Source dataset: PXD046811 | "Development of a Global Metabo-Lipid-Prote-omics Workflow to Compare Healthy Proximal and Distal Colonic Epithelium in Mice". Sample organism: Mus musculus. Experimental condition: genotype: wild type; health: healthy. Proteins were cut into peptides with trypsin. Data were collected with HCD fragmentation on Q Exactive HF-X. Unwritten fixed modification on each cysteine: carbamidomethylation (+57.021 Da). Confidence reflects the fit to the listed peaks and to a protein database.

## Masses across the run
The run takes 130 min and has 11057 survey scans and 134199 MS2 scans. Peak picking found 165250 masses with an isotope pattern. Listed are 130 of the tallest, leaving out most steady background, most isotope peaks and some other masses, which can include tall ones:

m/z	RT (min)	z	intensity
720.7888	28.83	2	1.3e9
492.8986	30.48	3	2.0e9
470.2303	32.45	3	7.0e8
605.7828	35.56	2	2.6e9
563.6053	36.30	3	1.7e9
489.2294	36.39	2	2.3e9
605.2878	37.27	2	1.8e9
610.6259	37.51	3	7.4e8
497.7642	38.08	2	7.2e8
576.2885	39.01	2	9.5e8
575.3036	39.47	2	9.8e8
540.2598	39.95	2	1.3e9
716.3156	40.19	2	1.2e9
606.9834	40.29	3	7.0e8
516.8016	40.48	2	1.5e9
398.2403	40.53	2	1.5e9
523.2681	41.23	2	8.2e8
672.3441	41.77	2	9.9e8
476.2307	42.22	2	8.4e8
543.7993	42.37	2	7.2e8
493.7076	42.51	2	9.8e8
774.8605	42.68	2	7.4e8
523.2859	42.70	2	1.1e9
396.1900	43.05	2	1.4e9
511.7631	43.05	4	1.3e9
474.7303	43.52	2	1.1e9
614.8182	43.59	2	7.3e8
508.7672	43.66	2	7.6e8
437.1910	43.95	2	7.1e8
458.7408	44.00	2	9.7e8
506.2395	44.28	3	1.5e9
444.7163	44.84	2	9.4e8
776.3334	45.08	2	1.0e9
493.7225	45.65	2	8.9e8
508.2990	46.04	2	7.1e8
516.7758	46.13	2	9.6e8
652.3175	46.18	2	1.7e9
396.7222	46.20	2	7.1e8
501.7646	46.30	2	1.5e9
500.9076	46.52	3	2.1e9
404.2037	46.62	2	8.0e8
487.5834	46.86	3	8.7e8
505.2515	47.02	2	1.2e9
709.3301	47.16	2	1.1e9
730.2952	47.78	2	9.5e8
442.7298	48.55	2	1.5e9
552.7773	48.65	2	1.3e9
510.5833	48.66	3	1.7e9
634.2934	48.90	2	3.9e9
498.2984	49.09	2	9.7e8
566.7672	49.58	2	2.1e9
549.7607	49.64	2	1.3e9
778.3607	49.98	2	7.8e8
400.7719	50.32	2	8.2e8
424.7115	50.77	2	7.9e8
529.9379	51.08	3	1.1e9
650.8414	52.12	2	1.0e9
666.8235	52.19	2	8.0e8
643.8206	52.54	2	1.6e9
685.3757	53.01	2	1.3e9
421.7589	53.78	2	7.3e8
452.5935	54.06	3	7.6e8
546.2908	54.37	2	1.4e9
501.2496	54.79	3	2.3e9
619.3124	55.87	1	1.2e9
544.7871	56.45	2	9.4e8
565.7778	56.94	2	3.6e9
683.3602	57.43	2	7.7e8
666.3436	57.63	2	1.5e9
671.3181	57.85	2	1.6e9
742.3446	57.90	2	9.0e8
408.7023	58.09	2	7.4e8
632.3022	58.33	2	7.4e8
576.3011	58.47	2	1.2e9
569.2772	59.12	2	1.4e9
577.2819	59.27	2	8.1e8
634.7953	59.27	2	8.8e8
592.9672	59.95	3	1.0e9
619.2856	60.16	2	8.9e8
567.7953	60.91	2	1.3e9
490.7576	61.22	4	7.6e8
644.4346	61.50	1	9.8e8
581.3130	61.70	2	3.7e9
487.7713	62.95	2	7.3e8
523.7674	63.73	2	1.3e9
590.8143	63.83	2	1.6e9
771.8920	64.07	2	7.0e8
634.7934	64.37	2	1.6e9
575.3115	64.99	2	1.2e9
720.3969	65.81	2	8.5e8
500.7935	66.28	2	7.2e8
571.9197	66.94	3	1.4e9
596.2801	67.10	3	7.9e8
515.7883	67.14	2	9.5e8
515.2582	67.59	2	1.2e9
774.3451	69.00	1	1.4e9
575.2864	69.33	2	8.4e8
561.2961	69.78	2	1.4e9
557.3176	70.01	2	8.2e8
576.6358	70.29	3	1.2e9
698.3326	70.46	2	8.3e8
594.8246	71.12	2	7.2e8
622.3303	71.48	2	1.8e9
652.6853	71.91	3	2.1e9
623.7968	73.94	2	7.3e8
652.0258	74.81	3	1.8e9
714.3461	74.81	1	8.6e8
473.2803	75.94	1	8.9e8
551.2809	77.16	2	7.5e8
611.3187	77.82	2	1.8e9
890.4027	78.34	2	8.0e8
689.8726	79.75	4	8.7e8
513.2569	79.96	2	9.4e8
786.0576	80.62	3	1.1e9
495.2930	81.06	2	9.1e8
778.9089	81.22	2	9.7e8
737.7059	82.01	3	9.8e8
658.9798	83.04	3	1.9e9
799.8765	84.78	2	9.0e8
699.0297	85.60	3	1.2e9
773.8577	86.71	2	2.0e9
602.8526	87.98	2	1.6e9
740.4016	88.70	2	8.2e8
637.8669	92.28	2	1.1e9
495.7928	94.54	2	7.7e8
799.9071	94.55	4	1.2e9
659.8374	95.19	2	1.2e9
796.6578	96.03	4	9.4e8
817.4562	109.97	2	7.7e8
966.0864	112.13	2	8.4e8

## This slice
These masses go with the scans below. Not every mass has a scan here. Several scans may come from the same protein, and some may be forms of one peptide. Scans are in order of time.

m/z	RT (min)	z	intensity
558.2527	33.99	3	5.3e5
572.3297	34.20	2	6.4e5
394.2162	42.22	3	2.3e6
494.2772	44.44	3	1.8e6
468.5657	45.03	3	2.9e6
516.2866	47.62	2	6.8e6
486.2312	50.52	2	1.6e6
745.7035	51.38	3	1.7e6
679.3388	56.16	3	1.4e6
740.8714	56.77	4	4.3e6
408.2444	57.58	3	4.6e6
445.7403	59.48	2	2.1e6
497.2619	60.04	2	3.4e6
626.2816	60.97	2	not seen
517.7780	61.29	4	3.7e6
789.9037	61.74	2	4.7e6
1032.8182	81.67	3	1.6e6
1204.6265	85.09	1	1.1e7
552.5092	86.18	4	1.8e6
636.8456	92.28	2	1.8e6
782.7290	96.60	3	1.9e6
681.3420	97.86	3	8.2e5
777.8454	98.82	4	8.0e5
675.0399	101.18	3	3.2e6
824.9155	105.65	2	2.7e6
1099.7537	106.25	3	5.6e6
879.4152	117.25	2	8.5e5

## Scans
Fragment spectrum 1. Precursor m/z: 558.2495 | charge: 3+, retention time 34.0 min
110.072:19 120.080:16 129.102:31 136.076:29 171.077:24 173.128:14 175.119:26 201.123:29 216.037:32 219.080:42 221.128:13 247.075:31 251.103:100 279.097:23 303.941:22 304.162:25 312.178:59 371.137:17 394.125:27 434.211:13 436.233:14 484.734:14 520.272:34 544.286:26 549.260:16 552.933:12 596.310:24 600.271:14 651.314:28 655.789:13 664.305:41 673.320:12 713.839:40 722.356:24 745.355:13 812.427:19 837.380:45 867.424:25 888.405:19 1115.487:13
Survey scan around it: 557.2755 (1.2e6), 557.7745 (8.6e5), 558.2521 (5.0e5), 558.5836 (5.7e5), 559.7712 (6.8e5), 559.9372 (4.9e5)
Plausible peptides:
1. DMVQETQREEDHR 90%
Matched peaks: 175.119 y1 | 312.178 y2 | 600.271 y9^2+ | 664.305 y10^2+ | 713.839 y11^2+ | 247.075 b2 | 655.789 y10-NH3^2+ | 219.080 a2 | 110.072 Imm-H
Further peaks fit a co-eluting peptide: DYDAMGSQTK (2+), giving 279.097 b2 | 394.125 b3 | 520.272 y5 | 651.314 y6 | 722.356 y7 | 837.380 y8

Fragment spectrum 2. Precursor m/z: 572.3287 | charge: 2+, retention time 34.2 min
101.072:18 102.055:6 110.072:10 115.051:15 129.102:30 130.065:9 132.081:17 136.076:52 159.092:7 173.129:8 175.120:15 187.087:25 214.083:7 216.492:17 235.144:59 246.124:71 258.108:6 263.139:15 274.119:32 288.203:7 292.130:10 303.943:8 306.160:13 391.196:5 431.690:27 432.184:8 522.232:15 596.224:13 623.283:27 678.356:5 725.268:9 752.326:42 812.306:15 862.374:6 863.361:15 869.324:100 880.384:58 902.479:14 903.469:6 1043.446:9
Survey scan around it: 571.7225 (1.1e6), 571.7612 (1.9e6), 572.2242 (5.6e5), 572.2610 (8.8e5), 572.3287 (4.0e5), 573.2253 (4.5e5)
Plausible peptides:
1. KLSQQAAELR 90%
Matched peaks: 175.120 y1 | 288.203 y2 | 902.479 y8 | 101.072 Imm-Q | 102.055 Imm-E
Further peaks fit a co-eluting peptide: VYQETSEMR (2+), giving 263.139 b2 | 306.160 y2 | 391.196 b3 | 522.232 y4 | 623.283 y5 | 752.326 y6 | 880.384 y7 | 1043.446 y8

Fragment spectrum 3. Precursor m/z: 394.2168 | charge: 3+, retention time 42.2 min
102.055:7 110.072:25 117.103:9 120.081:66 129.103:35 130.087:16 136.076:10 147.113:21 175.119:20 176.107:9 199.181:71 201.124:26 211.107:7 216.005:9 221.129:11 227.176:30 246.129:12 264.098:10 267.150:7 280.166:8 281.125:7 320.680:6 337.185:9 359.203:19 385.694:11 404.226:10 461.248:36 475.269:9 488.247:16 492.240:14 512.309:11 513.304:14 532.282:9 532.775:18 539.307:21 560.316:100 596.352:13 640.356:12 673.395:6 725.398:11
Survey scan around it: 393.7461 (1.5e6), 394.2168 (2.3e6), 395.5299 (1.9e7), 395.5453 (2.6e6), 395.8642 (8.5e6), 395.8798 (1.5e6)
Plausible peptides:
1. VQDLEAHLQK 90%
Matched peaks: 147.113 y1 | 596.352 y5 | 725.398 y6 | 280.166 y7^3+ | 129.103 y1-H2O | 130.087 y1-NH3 | 532.282 y9-H2O^2+ | 532.775 y9-NH3^2+ | 211.107 b2-NH3 | 102.055 Imm-E | 110.072 Imm-H
Further peaks fit a co-eluting peptide: LIVGTAGR (2+), giving 175.119 y1 | 227.176 b2 | 404.226 y4 | 461.248 y5 | 560.316 y6 | 673.395 y7

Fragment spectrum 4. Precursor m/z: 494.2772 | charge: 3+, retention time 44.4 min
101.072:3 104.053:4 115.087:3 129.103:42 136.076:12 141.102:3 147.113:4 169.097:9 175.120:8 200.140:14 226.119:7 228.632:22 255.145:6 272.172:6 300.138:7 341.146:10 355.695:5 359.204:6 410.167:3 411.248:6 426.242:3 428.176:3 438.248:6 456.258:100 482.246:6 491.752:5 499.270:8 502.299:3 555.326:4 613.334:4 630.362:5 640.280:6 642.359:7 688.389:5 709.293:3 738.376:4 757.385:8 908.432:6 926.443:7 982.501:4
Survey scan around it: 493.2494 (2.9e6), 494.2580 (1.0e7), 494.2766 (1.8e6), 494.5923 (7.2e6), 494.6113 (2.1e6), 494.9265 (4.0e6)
Plausible peptides:
1. TKHEEILQNLQK 90%
Matched peaks: 147.113 y1 | 502.299 y4 | 630.362 y5 | 738.376 b6 | 426.242 b7^2+ | 129.103 y1-H2O | 613.334 y5-NH3 | 101.072 Imm-Q
Further peaks fit a co-eluting peptide: AKPAMPQDSVPSPR (3+), giving 175.120 y1 | 200.140 b2 | 272.172 y2 | 359.204 y3 | 456.258 y4 | 499.270 b5 | 555.326 y5 | 642.359 y6 | 757.385 y7 | 926.443 b9 | 982.501 y9

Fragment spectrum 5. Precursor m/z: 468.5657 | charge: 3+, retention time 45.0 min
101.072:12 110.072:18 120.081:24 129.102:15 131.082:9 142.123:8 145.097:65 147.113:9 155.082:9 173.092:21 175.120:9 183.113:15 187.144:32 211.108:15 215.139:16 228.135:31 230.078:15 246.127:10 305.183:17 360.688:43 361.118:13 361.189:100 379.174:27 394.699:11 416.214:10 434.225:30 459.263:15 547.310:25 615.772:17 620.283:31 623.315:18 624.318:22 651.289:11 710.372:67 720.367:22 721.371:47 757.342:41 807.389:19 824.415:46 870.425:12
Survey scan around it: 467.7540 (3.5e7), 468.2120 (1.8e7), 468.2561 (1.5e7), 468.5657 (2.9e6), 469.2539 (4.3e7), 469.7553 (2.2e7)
Plausible peptides:
1. SAVGHEYVADVEK 60%
Matched peaks: 147.113 y1 | 623.315 y11^2+ | 129.102 y1-H2O | 620.283 b12-H2O^2+ | 131.082 a2 | 110.072 Imm-H
Further peaks fit a co-eluting peptide: LNYIEGTK (2+), giving 228.135 b2 | 305.183 y3 | 434.225 y4 | 547.310 y5 | 710.372 y6 | 824.415 y7

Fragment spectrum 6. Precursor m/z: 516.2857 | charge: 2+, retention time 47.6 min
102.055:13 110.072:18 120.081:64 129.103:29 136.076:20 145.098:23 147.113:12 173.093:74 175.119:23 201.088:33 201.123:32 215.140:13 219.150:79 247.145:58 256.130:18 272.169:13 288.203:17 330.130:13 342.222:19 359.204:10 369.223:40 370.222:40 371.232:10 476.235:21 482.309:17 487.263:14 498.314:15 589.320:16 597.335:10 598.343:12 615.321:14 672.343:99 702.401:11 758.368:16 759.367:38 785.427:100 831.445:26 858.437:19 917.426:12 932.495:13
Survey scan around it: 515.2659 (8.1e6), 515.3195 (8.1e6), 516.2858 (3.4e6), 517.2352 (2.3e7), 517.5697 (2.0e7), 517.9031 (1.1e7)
Plausible peptides:
1. VFLGQQSPR 99%
Matched peaks: 175.119 y1 | 272.169 y2 | 359.204 y3 | 487.263 y4 | 615.321 y5 | 672.343 y6 | 785.427 y7 | 932.495 y8 | 247.145 b2 | 342.222 b3-H2O | 219.150 a2 | 120.081 Imm-F

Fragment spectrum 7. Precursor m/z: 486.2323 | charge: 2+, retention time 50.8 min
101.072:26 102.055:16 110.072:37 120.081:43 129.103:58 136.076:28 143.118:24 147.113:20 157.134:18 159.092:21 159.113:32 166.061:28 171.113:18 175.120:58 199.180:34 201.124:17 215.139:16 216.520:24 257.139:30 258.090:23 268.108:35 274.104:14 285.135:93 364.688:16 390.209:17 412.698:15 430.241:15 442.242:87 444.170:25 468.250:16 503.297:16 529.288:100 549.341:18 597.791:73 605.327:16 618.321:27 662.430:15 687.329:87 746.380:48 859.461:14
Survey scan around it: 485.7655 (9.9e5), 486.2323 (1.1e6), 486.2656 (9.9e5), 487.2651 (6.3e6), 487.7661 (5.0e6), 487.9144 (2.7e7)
Plausible peptides:
1. FHPCWPK 95%
Matched peaks: 147.113 y1 | 430.241 y3 | 687.329 y5 | 412.698 y6^2+ | 285.135 b2 | 129.103 y1-H2O | 257.139 a2 | 444.170 PCW internal | 110.072 Imm-H | 120.081 Imm-F | 159.092 Imm-W
Further peaks fit a co-eluting peptide: ILQDIASGR (2+), giving 175.120 y1 | 390.209 y4 | 503.297 y5 | 618.321 y6 | 746.380 y7 | 859.461 y8

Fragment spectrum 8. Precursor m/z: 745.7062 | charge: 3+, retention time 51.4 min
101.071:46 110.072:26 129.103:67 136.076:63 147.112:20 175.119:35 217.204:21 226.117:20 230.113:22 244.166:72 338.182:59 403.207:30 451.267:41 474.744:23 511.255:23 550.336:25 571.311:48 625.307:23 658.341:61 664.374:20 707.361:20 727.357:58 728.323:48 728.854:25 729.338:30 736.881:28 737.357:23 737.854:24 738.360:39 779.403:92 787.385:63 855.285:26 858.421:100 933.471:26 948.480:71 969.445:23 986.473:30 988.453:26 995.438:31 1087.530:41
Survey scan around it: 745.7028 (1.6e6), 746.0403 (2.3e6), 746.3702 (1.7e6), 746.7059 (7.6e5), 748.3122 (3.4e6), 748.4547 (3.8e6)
Plausible peptides:
1. SIHIVNDPGSQTQAESPETPK 90%
Matched peaks: 147.112 y1 | 244.166 y2 | 571.311 y5 | 658.341 y6 | 787.385 y7 | 858.421 y8 | 986.473 y9 | 1087.530 y10 | 728.854 y14^2+ | 338.182 b3 | 451.267 b4 | 550.336 b5 | 664.374 b6 | 779.403 b7 | 933.471 b9 | 625.307 b12^2+ | 129.103 y1-H2O | 969.445 y9-NH3 | 230.113 QT internal | 101.071 Imm-Q | 110.072 Imm-H

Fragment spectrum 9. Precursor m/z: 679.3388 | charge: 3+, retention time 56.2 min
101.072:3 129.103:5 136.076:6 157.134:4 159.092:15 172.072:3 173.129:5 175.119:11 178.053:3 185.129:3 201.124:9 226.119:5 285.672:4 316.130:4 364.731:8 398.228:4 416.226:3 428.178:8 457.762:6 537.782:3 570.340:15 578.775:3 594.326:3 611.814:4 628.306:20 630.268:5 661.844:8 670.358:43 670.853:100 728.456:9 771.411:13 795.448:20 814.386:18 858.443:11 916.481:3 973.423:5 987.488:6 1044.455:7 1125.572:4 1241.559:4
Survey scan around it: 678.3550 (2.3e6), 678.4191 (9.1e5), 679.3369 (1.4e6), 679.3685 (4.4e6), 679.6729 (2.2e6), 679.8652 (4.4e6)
Plausible peptides:
1. RASTPDWPSQDPQPGLQR 90%
Matched peaks: 175.119 y1 | 570.340 y5 | 285.672 y5^2+ | 795.448 y7 | 398.228 y7^2+ | 1125.572 y10 | 611.814 y11^2+ | 416.226 b4 | 628.306 b6 | 814.386 b7 | 1241.559 b11 | 428.178 PSQD internal | 101.072 Imm-Q | 159.092 Imm-W

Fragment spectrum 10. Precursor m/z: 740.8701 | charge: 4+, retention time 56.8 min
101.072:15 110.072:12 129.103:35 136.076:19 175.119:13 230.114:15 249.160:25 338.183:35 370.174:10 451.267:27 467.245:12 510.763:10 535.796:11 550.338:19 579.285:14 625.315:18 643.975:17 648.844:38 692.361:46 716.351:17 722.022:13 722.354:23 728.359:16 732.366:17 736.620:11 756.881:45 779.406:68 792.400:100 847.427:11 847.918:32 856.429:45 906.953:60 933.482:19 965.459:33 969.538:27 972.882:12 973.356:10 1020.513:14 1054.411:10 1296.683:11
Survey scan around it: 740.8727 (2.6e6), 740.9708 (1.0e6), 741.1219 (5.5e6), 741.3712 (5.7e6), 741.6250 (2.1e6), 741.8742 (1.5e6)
Against scan 8, the neutral mass is about 725.35 Da heavier. Shared peaks include that scan's b3, b4, b5, b7, b9 and b12^2+. Shifted by that mass: that scan's y2 to 969.538 (y8 here), y5 to 1296.683 (y11 here).
Plausible peptides:
1. SIHIVNDPGSQTQAESPETPKETPIER 99%
Matched peaks: 175.119 y1 | 969.538 y8 | 535.796 y9^2+ | 1296.683 y11 | 648.844 y11^2+ | 692.361 y12^2+ | 756.881 y13^2+ | 792.400 y14^2+ | 856.429 y15^2+ | 906.953 y16^2+ | 338.183 b3 | 451.267 b4 | 550.338 b5 | 779.406 b7 | 933.482 b9 | 467.245 b9^2+ | 1020.513 b10 | 510.763 b10^2+ | 625.315 b12^2+ | 847.427 y15-H2O^2+ | 847.918 y15-NH3^2+ | 716.351 b14-NH3^2+ | 736.620 prec-NH3^4+ | 230.114 QT internal | 370.174 PGSQ internal | 101.072 Imm-Q | 110.072 Imm-H

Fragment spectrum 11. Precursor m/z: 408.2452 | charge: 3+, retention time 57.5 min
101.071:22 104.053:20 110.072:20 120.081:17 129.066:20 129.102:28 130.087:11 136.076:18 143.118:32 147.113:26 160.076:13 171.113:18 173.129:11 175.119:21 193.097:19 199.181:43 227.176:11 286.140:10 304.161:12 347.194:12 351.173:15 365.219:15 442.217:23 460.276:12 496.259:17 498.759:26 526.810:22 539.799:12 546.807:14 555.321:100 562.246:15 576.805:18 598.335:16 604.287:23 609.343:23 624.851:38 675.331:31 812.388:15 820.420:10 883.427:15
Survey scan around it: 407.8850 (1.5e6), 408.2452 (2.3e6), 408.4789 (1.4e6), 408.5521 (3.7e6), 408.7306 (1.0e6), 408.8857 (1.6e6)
Plausible peptides:
1. LGNFHLRPLR 90%
Matched peaks: 175.119 y1 | 526.810 y8^2+ | 555.321 y9^2+ | 171.113 b2 | 546.807 y9-NH3^2+ | 143.118 a2 | 110.072 Imm-H | 120.081 Imm-F
Further peaks fit a co-eluting peptide: AGVLAHLEEER (3+), giving 129.066 b2 | 304.161 y2 | 562.246 y4 | 675.331 y5 | 812.388 y6 | 883.427 y7

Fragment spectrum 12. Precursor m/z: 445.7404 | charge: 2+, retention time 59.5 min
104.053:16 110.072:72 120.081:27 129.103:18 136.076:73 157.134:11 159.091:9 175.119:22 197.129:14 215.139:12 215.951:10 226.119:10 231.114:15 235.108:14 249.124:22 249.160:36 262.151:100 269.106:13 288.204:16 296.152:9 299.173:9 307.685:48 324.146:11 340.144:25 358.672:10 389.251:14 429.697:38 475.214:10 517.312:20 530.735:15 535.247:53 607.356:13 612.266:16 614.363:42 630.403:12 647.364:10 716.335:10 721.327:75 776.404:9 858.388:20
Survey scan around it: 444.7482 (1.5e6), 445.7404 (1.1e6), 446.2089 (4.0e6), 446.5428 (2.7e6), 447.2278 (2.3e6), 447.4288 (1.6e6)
Plausible peptides:
1. EFPQLTR 75%
Matched peaks: 175.119 y1 | 389.251 y3 | 517.312 y4 | 614.363 y5 | 307.685 y5^2+ | 299.173 y5-NH3^2+ | 249.124 a2 | 120.081 Imm-F

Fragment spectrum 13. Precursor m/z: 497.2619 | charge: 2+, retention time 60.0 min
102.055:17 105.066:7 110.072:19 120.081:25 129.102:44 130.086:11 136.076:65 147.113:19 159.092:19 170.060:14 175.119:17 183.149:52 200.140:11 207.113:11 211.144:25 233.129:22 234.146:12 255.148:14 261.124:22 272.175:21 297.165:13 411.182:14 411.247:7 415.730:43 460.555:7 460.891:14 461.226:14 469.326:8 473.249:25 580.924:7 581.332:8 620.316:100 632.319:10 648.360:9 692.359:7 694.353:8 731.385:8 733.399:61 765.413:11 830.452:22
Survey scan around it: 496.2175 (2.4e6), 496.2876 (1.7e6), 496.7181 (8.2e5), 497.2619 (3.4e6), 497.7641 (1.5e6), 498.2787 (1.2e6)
Plausible peptides:
1. YPIFSNPR 99%
Matched peaks: 175.119 y1 | 272.175 y2 | 473.249 y4 | 620.316 y5 | 733.399 y6 | 830.452 y7 | 415.730 y7^2+ | 261.124 b2 | 255.148 y2-NH3 | 233.129 a2 | 183.149 PI-CO internal | 211.144 PI internal | 120.081 Imm-F | 136.076 Imm-Y

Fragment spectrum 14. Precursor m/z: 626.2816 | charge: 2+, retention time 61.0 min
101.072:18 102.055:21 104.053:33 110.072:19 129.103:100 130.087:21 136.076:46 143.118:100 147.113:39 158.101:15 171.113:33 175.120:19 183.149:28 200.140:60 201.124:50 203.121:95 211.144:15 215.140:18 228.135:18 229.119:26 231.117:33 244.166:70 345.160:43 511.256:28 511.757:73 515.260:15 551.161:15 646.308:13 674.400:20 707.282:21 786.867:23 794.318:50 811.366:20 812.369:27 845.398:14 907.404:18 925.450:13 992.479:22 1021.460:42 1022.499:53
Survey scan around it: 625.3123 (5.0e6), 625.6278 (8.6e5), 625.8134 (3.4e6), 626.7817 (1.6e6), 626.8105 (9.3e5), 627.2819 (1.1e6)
Plausible peptides:
1. MVNLSGCMDPK 99%
Matched peaks: 147.113 y1 | 244.166 y2 | 707.282 y6 | 794.318 y7 | 907.404 y8 | 231.117 b2 | 345.160 b3 | 129.103 y1-H2O | 130.087 y1-NH3 | 203.121 a2 | 104.053 Imm-M

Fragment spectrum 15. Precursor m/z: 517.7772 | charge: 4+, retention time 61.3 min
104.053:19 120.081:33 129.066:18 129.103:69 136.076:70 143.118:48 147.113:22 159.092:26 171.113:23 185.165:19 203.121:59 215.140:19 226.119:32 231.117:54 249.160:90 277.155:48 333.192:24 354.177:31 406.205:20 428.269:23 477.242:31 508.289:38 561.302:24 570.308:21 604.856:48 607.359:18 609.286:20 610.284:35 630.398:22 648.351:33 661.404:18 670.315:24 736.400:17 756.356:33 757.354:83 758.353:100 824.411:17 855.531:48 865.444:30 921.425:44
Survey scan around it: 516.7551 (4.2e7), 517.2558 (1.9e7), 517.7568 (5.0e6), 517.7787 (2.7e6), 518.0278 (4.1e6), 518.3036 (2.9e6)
Plausible peptides:
1. SKLDHANKENSDVIALWK 60%
Matched peaks: 147.113 y1 | 333.192 y2 | 630.398 y5 | 670.315 b12^2+ | 129.103 y1-H2O | 428.269 y3-H2O | 159.092 Imm-W

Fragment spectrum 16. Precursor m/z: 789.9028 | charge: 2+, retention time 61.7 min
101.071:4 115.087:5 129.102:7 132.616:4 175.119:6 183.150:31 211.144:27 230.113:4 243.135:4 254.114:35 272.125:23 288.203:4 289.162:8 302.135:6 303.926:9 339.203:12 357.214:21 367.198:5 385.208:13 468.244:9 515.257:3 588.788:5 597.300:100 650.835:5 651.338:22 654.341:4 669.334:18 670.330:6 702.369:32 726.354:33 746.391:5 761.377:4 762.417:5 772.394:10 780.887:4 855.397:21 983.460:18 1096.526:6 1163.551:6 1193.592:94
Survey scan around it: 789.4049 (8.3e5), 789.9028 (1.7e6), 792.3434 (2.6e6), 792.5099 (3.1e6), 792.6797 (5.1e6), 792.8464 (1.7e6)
Plausible peptides: not identified

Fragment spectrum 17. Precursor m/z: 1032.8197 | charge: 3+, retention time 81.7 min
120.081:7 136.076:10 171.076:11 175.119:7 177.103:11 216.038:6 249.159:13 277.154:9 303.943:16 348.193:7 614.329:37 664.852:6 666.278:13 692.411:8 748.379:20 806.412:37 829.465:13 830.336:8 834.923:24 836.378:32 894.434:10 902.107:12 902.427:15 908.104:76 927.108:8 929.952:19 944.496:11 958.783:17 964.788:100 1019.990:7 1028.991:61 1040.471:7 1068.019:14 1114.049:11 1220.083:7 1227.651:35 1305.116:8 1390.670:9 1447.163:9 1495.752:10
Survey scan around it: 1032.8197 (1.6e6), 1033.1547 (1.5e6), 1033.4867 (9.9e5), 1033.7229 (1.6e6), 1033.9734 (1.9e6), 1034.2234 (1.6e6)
Plausible peptides: no peptide assigned

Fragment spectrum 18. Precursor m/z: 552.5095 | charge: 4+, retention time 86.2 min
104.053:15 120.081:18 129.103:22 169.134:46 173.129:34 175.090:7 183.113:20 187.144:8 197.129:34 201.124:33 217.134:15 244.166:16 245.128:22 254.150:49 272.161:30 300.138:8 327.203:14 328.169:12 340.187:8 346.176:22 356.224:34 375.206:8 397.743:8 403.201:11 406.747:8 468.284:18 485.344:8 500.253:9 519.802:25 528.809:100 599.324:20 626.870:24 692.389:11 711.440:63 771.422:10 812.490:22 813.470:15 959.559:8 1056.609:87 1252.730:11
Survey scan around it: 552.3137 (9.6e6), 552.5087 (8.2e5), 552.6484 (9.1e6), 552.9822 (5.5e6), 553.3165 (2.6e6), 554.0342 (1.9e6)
Plausible peptides:
1. TADHQYMEGFKYELEAFK 60%
Matched peaks: 183.113 y3^2+ | 129.103 y1-H2O | 104.053 Imm-M | 120.081 Imm-F
Further peaks fit a co-eluting peptide: LSAMPVPFTPELKPK (3+), giving 201.124 b2 | 244.166 y2 | 272.161 b3 | 403.201 b4 | 485.344 y4 | 500.253 b5 | 599.324 b6 | 711.440 y6 | 812.490 y7 | 959.559 y8 | 1056.609 y9 | 1252.730 y11

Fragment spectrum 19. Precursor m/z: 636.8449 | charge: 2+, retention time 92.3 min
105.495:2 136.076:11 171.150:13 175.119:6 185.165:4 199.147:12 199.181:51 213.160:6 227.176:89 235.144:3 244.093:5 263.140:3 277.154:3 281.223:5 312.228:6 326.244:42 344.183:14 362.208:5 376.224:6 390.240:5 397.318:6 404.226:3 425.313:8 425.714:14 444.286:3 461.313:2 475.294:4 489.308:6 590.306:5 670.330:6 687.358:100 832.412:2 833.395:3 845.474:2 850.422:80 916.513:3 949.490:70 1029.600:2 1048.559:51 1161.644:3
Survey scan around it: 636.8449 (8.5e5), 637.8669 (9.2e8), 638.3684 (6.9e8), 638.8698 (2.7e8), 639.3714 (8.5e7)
Plausible peptides:
1. DQLAEELSVLR 90%
Matched peaks: 175.119 y1 | 845.474 y7 | 916.513 y8 | 1029.600 y9 | 244.093 b2

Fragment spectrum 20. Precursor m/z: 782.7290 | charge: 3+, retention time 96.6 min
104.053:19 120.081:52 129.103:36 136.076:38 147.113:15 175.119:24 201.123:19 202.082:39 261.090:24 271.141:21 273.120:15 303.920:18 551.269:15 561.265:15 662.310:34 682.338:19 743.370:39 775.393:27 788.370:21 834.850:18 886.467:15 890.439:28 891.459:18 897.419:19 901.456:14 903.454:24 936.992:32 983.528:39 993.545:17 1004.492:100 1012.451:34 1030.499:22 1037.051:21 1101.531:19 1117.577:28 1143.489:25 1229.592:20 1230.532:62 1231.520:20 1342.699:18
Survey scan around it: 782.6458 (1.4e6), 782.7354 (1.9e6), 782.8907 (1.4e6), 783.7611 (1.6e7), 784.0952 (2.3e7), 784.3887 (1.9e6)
Plausible peptides:
1. RMGQVSELEAQLTQLTEEQR 99%
Matched peaks: 175.119 y1 | 561.265 y4 | 662.310 y5 | 775.393 y6 | 903.454 y7 | 1004.492 y8 | 1117.577 y9 | 788.370 b7 | 901.456 b8 | 1030.499 b9 | 1101.531 b10 | 551.269 b10^2+ | 1229.592 b11 | 1342.699 b12 | 104.053 Imm-M

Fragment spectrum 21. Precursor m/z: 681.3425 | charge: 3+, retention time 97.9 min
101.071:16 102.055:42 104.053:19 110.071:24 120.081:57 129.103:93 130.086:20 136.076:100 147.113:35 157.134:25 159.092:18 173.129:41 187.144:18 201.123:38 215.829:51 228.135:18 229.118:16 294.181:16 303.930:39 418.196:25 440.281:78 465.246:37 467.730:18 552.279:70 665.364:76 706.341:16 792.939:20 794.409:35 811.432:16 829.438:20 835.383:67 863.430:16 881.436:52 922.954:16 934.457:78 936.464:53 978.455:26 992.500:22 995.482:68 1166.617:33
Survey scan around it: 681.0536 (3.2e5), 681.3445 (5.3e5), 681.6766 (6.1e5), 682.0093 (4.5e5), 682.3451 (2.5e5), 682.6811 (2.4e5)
Plausible peptides:
1. YGKDLEEVLNSELSGNFK 99%
Matched peaks: 147.113 y1 | 294.181 y2 | 465.246 y4 | 552.279 y5 | 665.364 y6 | 794.409 y7 | 881.436 y8 | 995.482 y9 | 706.341 b6 | 835.383 b7 | 418.196 b7^2+ | 934.457 b8 | 467.730 b8^2+ | 129.103 y1-H2O | 130.086 y1-NH3 | 863.430 y8-H2O | 978.455 y9-NH3 | 173.129 LS-CO internal | 201.123 LS internal | 228.135 LN internal | 229.118 DL internal | 102.055 Imm-E | 120.081 Imm-F | 136.076 Imm-Y

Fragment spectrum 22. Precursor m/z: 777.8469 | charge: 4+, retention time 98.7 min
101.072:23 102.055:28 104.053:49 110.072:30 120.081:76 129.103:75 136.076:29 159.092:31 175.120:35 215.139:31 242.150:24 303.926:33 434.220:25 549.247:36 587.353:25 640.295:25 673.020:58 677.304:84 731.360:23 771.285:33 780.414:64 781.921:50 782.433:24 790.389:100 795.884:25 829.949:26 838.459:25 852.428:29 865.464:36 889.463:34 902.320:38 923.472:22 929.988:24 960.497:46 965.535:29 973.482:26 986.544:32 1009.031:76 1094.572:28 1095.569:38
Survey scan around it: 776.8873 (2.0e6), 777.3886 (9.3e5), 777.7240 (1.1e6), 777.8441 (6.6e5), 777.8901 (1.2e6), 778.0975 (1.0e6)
Plausible peptides:
1. HYYFCMMTEAEQDKWQAVLQDCVR 90%
Matched peaks: 175.120 y1 | 434.220 y3 | 549.247 y4 | 677.304 y5 | 790.389 y6 | 889.463 y7 | 960.497 y8 | 242.150 LQ internal | 101.072 Imm-Q | 102.055 Imm-E | 104.053 Imm-M | 110.072 Imm-H | 120.081 Imm-F | 136.076 Imm-Y | 159.092 Imm-W

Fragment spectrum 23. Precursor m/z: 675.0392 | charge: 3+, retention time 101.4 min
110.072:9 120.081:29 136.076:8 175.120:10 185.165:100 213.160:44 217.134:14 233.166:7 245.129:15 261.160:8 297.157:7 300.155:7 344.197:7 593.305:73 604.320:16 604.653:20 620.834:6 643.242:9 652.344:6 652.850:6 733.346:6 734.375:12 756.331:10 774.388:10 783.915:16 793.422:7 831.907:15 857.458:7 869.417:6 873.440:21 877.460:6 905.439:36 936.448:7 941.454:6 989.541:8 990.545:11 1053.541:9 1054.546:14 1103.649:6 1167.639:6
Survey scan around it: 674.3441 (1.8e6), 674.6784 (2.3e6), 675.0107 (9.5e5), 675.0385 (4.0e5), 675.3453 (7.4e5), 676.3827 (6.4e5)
Plausible peptides:
1. LVPFVVQLSGHLAQETER 90%
Matched peaks: 175.120 y1 | 733.346 y6 | 734.375 y13^2+ | 783.915 y14^2+ | 857.458 y15^2+ | 604.320 y16^3+ | 213.160 b2 | 185.165 a2 | 344.197 VPF internal | 110.072 Imm-H | 120.081 Imm-F | 604.653 y16^3+ 13C

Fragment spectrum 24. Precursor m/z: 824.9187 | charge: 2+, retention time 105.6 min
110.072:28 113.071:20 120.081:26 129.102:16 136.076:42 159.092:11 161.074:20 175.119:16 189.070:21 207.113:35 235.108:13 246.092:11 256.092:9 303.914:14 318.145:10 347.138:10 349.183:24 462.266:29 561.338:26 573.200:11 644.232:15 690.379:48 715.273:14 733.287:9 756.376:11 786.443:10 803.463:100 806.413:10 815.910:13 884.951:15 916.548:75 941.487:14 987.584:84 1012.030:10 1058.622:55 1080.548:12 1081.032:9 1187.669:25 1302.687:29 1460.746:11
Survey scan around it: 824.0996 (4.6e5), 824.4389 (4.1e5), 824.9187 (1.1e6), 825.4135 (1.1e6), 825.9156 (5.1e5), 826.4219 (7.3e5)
Plausible peptides:
1. GMGTDEAAIIEVLSSR 99%
Matched peaks: 175.119 y1 | 349.183 y3 | 462.266 y4 | 561.338 y5 | 690.379 y6 | 803.463 y7 | 916.548 y8 | 987.584 y9 | 1058.622 y10 | 1187.669 y11 | 1302.687 y12 | 1460.746 y14 | 189.070 b2 | 246.092 b3 | 347.138 b4 | 733.287 b8 | 786.443 y7-NH3 | 573.200 b6-H2O | 644.232 b7-H2O | 715.273 b8-H2O | 161.074 a2 | 815.910 prec-H2O^2+

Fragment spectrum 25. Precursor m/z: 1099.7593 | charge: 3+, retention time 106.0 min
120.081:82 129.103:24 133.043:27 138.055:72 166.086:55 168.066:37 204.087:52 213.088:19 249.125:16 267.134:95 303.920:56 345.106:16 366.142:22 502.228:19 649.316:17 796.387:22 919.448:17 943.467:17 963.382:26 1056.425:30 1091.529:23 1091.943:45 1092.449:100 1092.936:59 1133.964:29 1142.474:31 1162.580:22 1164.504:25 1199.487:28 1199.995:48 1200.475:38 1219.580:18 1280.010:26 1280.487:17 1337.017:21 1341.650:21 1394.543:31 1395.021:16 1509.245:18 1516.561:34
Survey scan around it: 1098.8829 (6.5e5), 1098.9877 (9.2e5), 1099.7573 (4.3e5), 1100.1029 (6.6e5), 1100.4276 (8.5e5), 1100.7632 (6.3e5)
Plausible peptides:
1. SEERPYCEICEMFGHWATNCNDDETF 90%
Matched peaks: 166.086 y1 | 267.134 y2 | 502.228 b4 | 1164.504 b9 | 963.382 b15^2+ | 1056.425 b16^2+ | 1091.943 b17^2+ | 1142.474 b18^2+ | 1199.487 b19^2+ | 249.125 y2-H2O | 1133.964 b18-NH3^2+ | 345.106 NDD internal | 120.081 Imm-F | 133.043 Imm-C(cam) | 1092.449 b17^2+ 13C | 1199.995 b19^2+ 13C

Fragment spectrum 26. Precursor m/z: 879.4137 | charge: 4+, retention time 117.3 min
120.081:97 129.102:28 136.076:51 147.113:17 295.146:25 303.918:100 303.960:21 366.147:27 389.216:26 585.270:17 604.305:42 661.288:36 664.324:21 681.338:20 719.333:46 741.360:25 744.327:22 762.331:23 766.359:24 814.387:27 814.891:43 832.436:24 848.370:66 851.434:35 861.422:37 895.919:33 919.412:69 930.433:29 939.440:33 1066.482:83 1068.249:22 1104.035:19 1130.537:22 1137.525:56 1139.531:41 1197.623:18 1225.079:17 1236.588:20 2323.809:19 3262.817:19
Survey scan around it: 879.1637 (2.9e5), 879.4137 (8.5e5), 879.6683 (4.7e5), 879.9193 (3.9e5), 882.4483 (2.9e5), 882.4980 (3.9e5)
Plausible peptides:
1. GEYCKKEEETLLFYSLSEAVAFAEDSQNQK as its M+1 isotope 99%
Matched peaks: 147.113 y1 | 389.216 y3 | 604.305 y5 | 719.333 y6 | 848.370 y7 | 919.412 y8 | 1066.482 y9 | 1137.525 y10 | 1236.588 y11 | 766.359 b6 | 814.387 b13^2+ | 895.919 b14^2+ | 939.440 b15^2+ | 664.324 b16^3+ | 1139.531 b19^2+ | 129.102 y1-H2O | 930.433 b15-H2O^2+ | 1130.537 b19-H2O^2+ | 120.081 Imm-F | 136.076 Imm-Y | 814.891 b13^2+ 13C

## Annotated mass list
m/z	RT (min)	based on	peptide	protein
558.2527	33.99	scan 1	DMVQETQREEDHR	Misp
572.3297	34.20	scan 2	KLSQQAAELR	Golga4
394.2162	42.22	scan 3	VQDLEAHLQK	Golga4
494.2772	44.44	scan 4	TKHEEILQNLQK	Clip1
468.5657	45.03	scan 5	SAVGHEYVADVEK (uncertain)	Hcls1, if the peptide is right
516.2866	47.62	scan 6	VFLGQQSPR	Misp
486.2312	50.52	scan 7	FHPCWPK	Entpd2
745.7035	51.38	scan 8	SIHIVNDPGSQTQAESPETPK	Misp
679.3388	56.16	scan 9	RASTPDWPSQDPQPGLQR	Misp
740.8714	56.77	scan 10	SIHIVNDPGSQTQAESPETPKETPIER	Misp
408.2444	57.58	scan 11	LGNFHLRPLR	Misp
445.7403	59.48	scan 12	EFPQLTR (uncertain)	Ndufb2, if the peptide is right
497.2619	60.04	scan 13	YPIFSNPR	Misp
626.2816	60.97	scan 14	MVNLSGCMDPK	Atg7
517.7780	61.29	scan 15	SKLDHANKENSDVIALWK (uncertain)	Clip1, if the peptide is right
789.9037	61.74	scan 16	unassigned	-
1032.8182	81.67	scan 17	unassigned	-
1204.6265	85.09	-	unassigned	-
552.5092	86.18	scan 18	TADHQYMEGFKYELEAFK (uncertain)	Cdc37, if the peptide is right
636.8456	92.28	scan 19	DQLAEELSVLR	Golga4
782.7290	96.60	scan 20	RMGQVSELEAQLTQLTEEQR	Golga4
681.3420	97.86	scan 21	YGKDLEEVLNSELSGNFK	Anxa13
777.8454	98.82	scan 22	HYYFCMMTEAEQDKWQAVLQDCVR	Niban2
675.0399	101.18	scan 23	LVPFVVQLSGHLAQETER	Apoa4
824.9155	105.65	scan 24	GMGTDEAAIIEVLSSR	Anxa13
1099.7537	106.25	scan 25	SEERPYCEICEMFGHWATNCNDDETF	Clip1
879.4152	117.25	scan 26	GEYCKKEEETLLFYSLSEAVAFAEDSQNQK as its M+1 isotope	Slc26a2

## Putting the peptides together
- Scans 1, 6, 8, 9, 10, 11 and 13: 7 peptides of Mitotic interactor and substrate of PLK1 (Misp, Q9D279). These scans cover residues 7-14, 71-79, 238-264, 324-336, 344-361 and 467-476 of its 648 residues.
- Scans 2, 3, 19 and 20: 4 peptides of Golgin subfamily A member 4 (Golga4, Q91VW5). These scans cover residues 721-731, 799-808, 1065-1074 and 1282-1301 of its 2238 residues.
- Scans 4 and 25: 2 peptides of CAP-Gly domain-containing linker protein 1 (Clip1, Q922J3). These scans cover residues 991-1002 and 1366-1391 of its 1391 residues. Scan 15 may belong here too.
- Scans 21 and 24: 2 peptides of Annexin A13 (Anxa13, Q99JG3). These scans cover residues 30-45 and 61-78 of its 317 residues.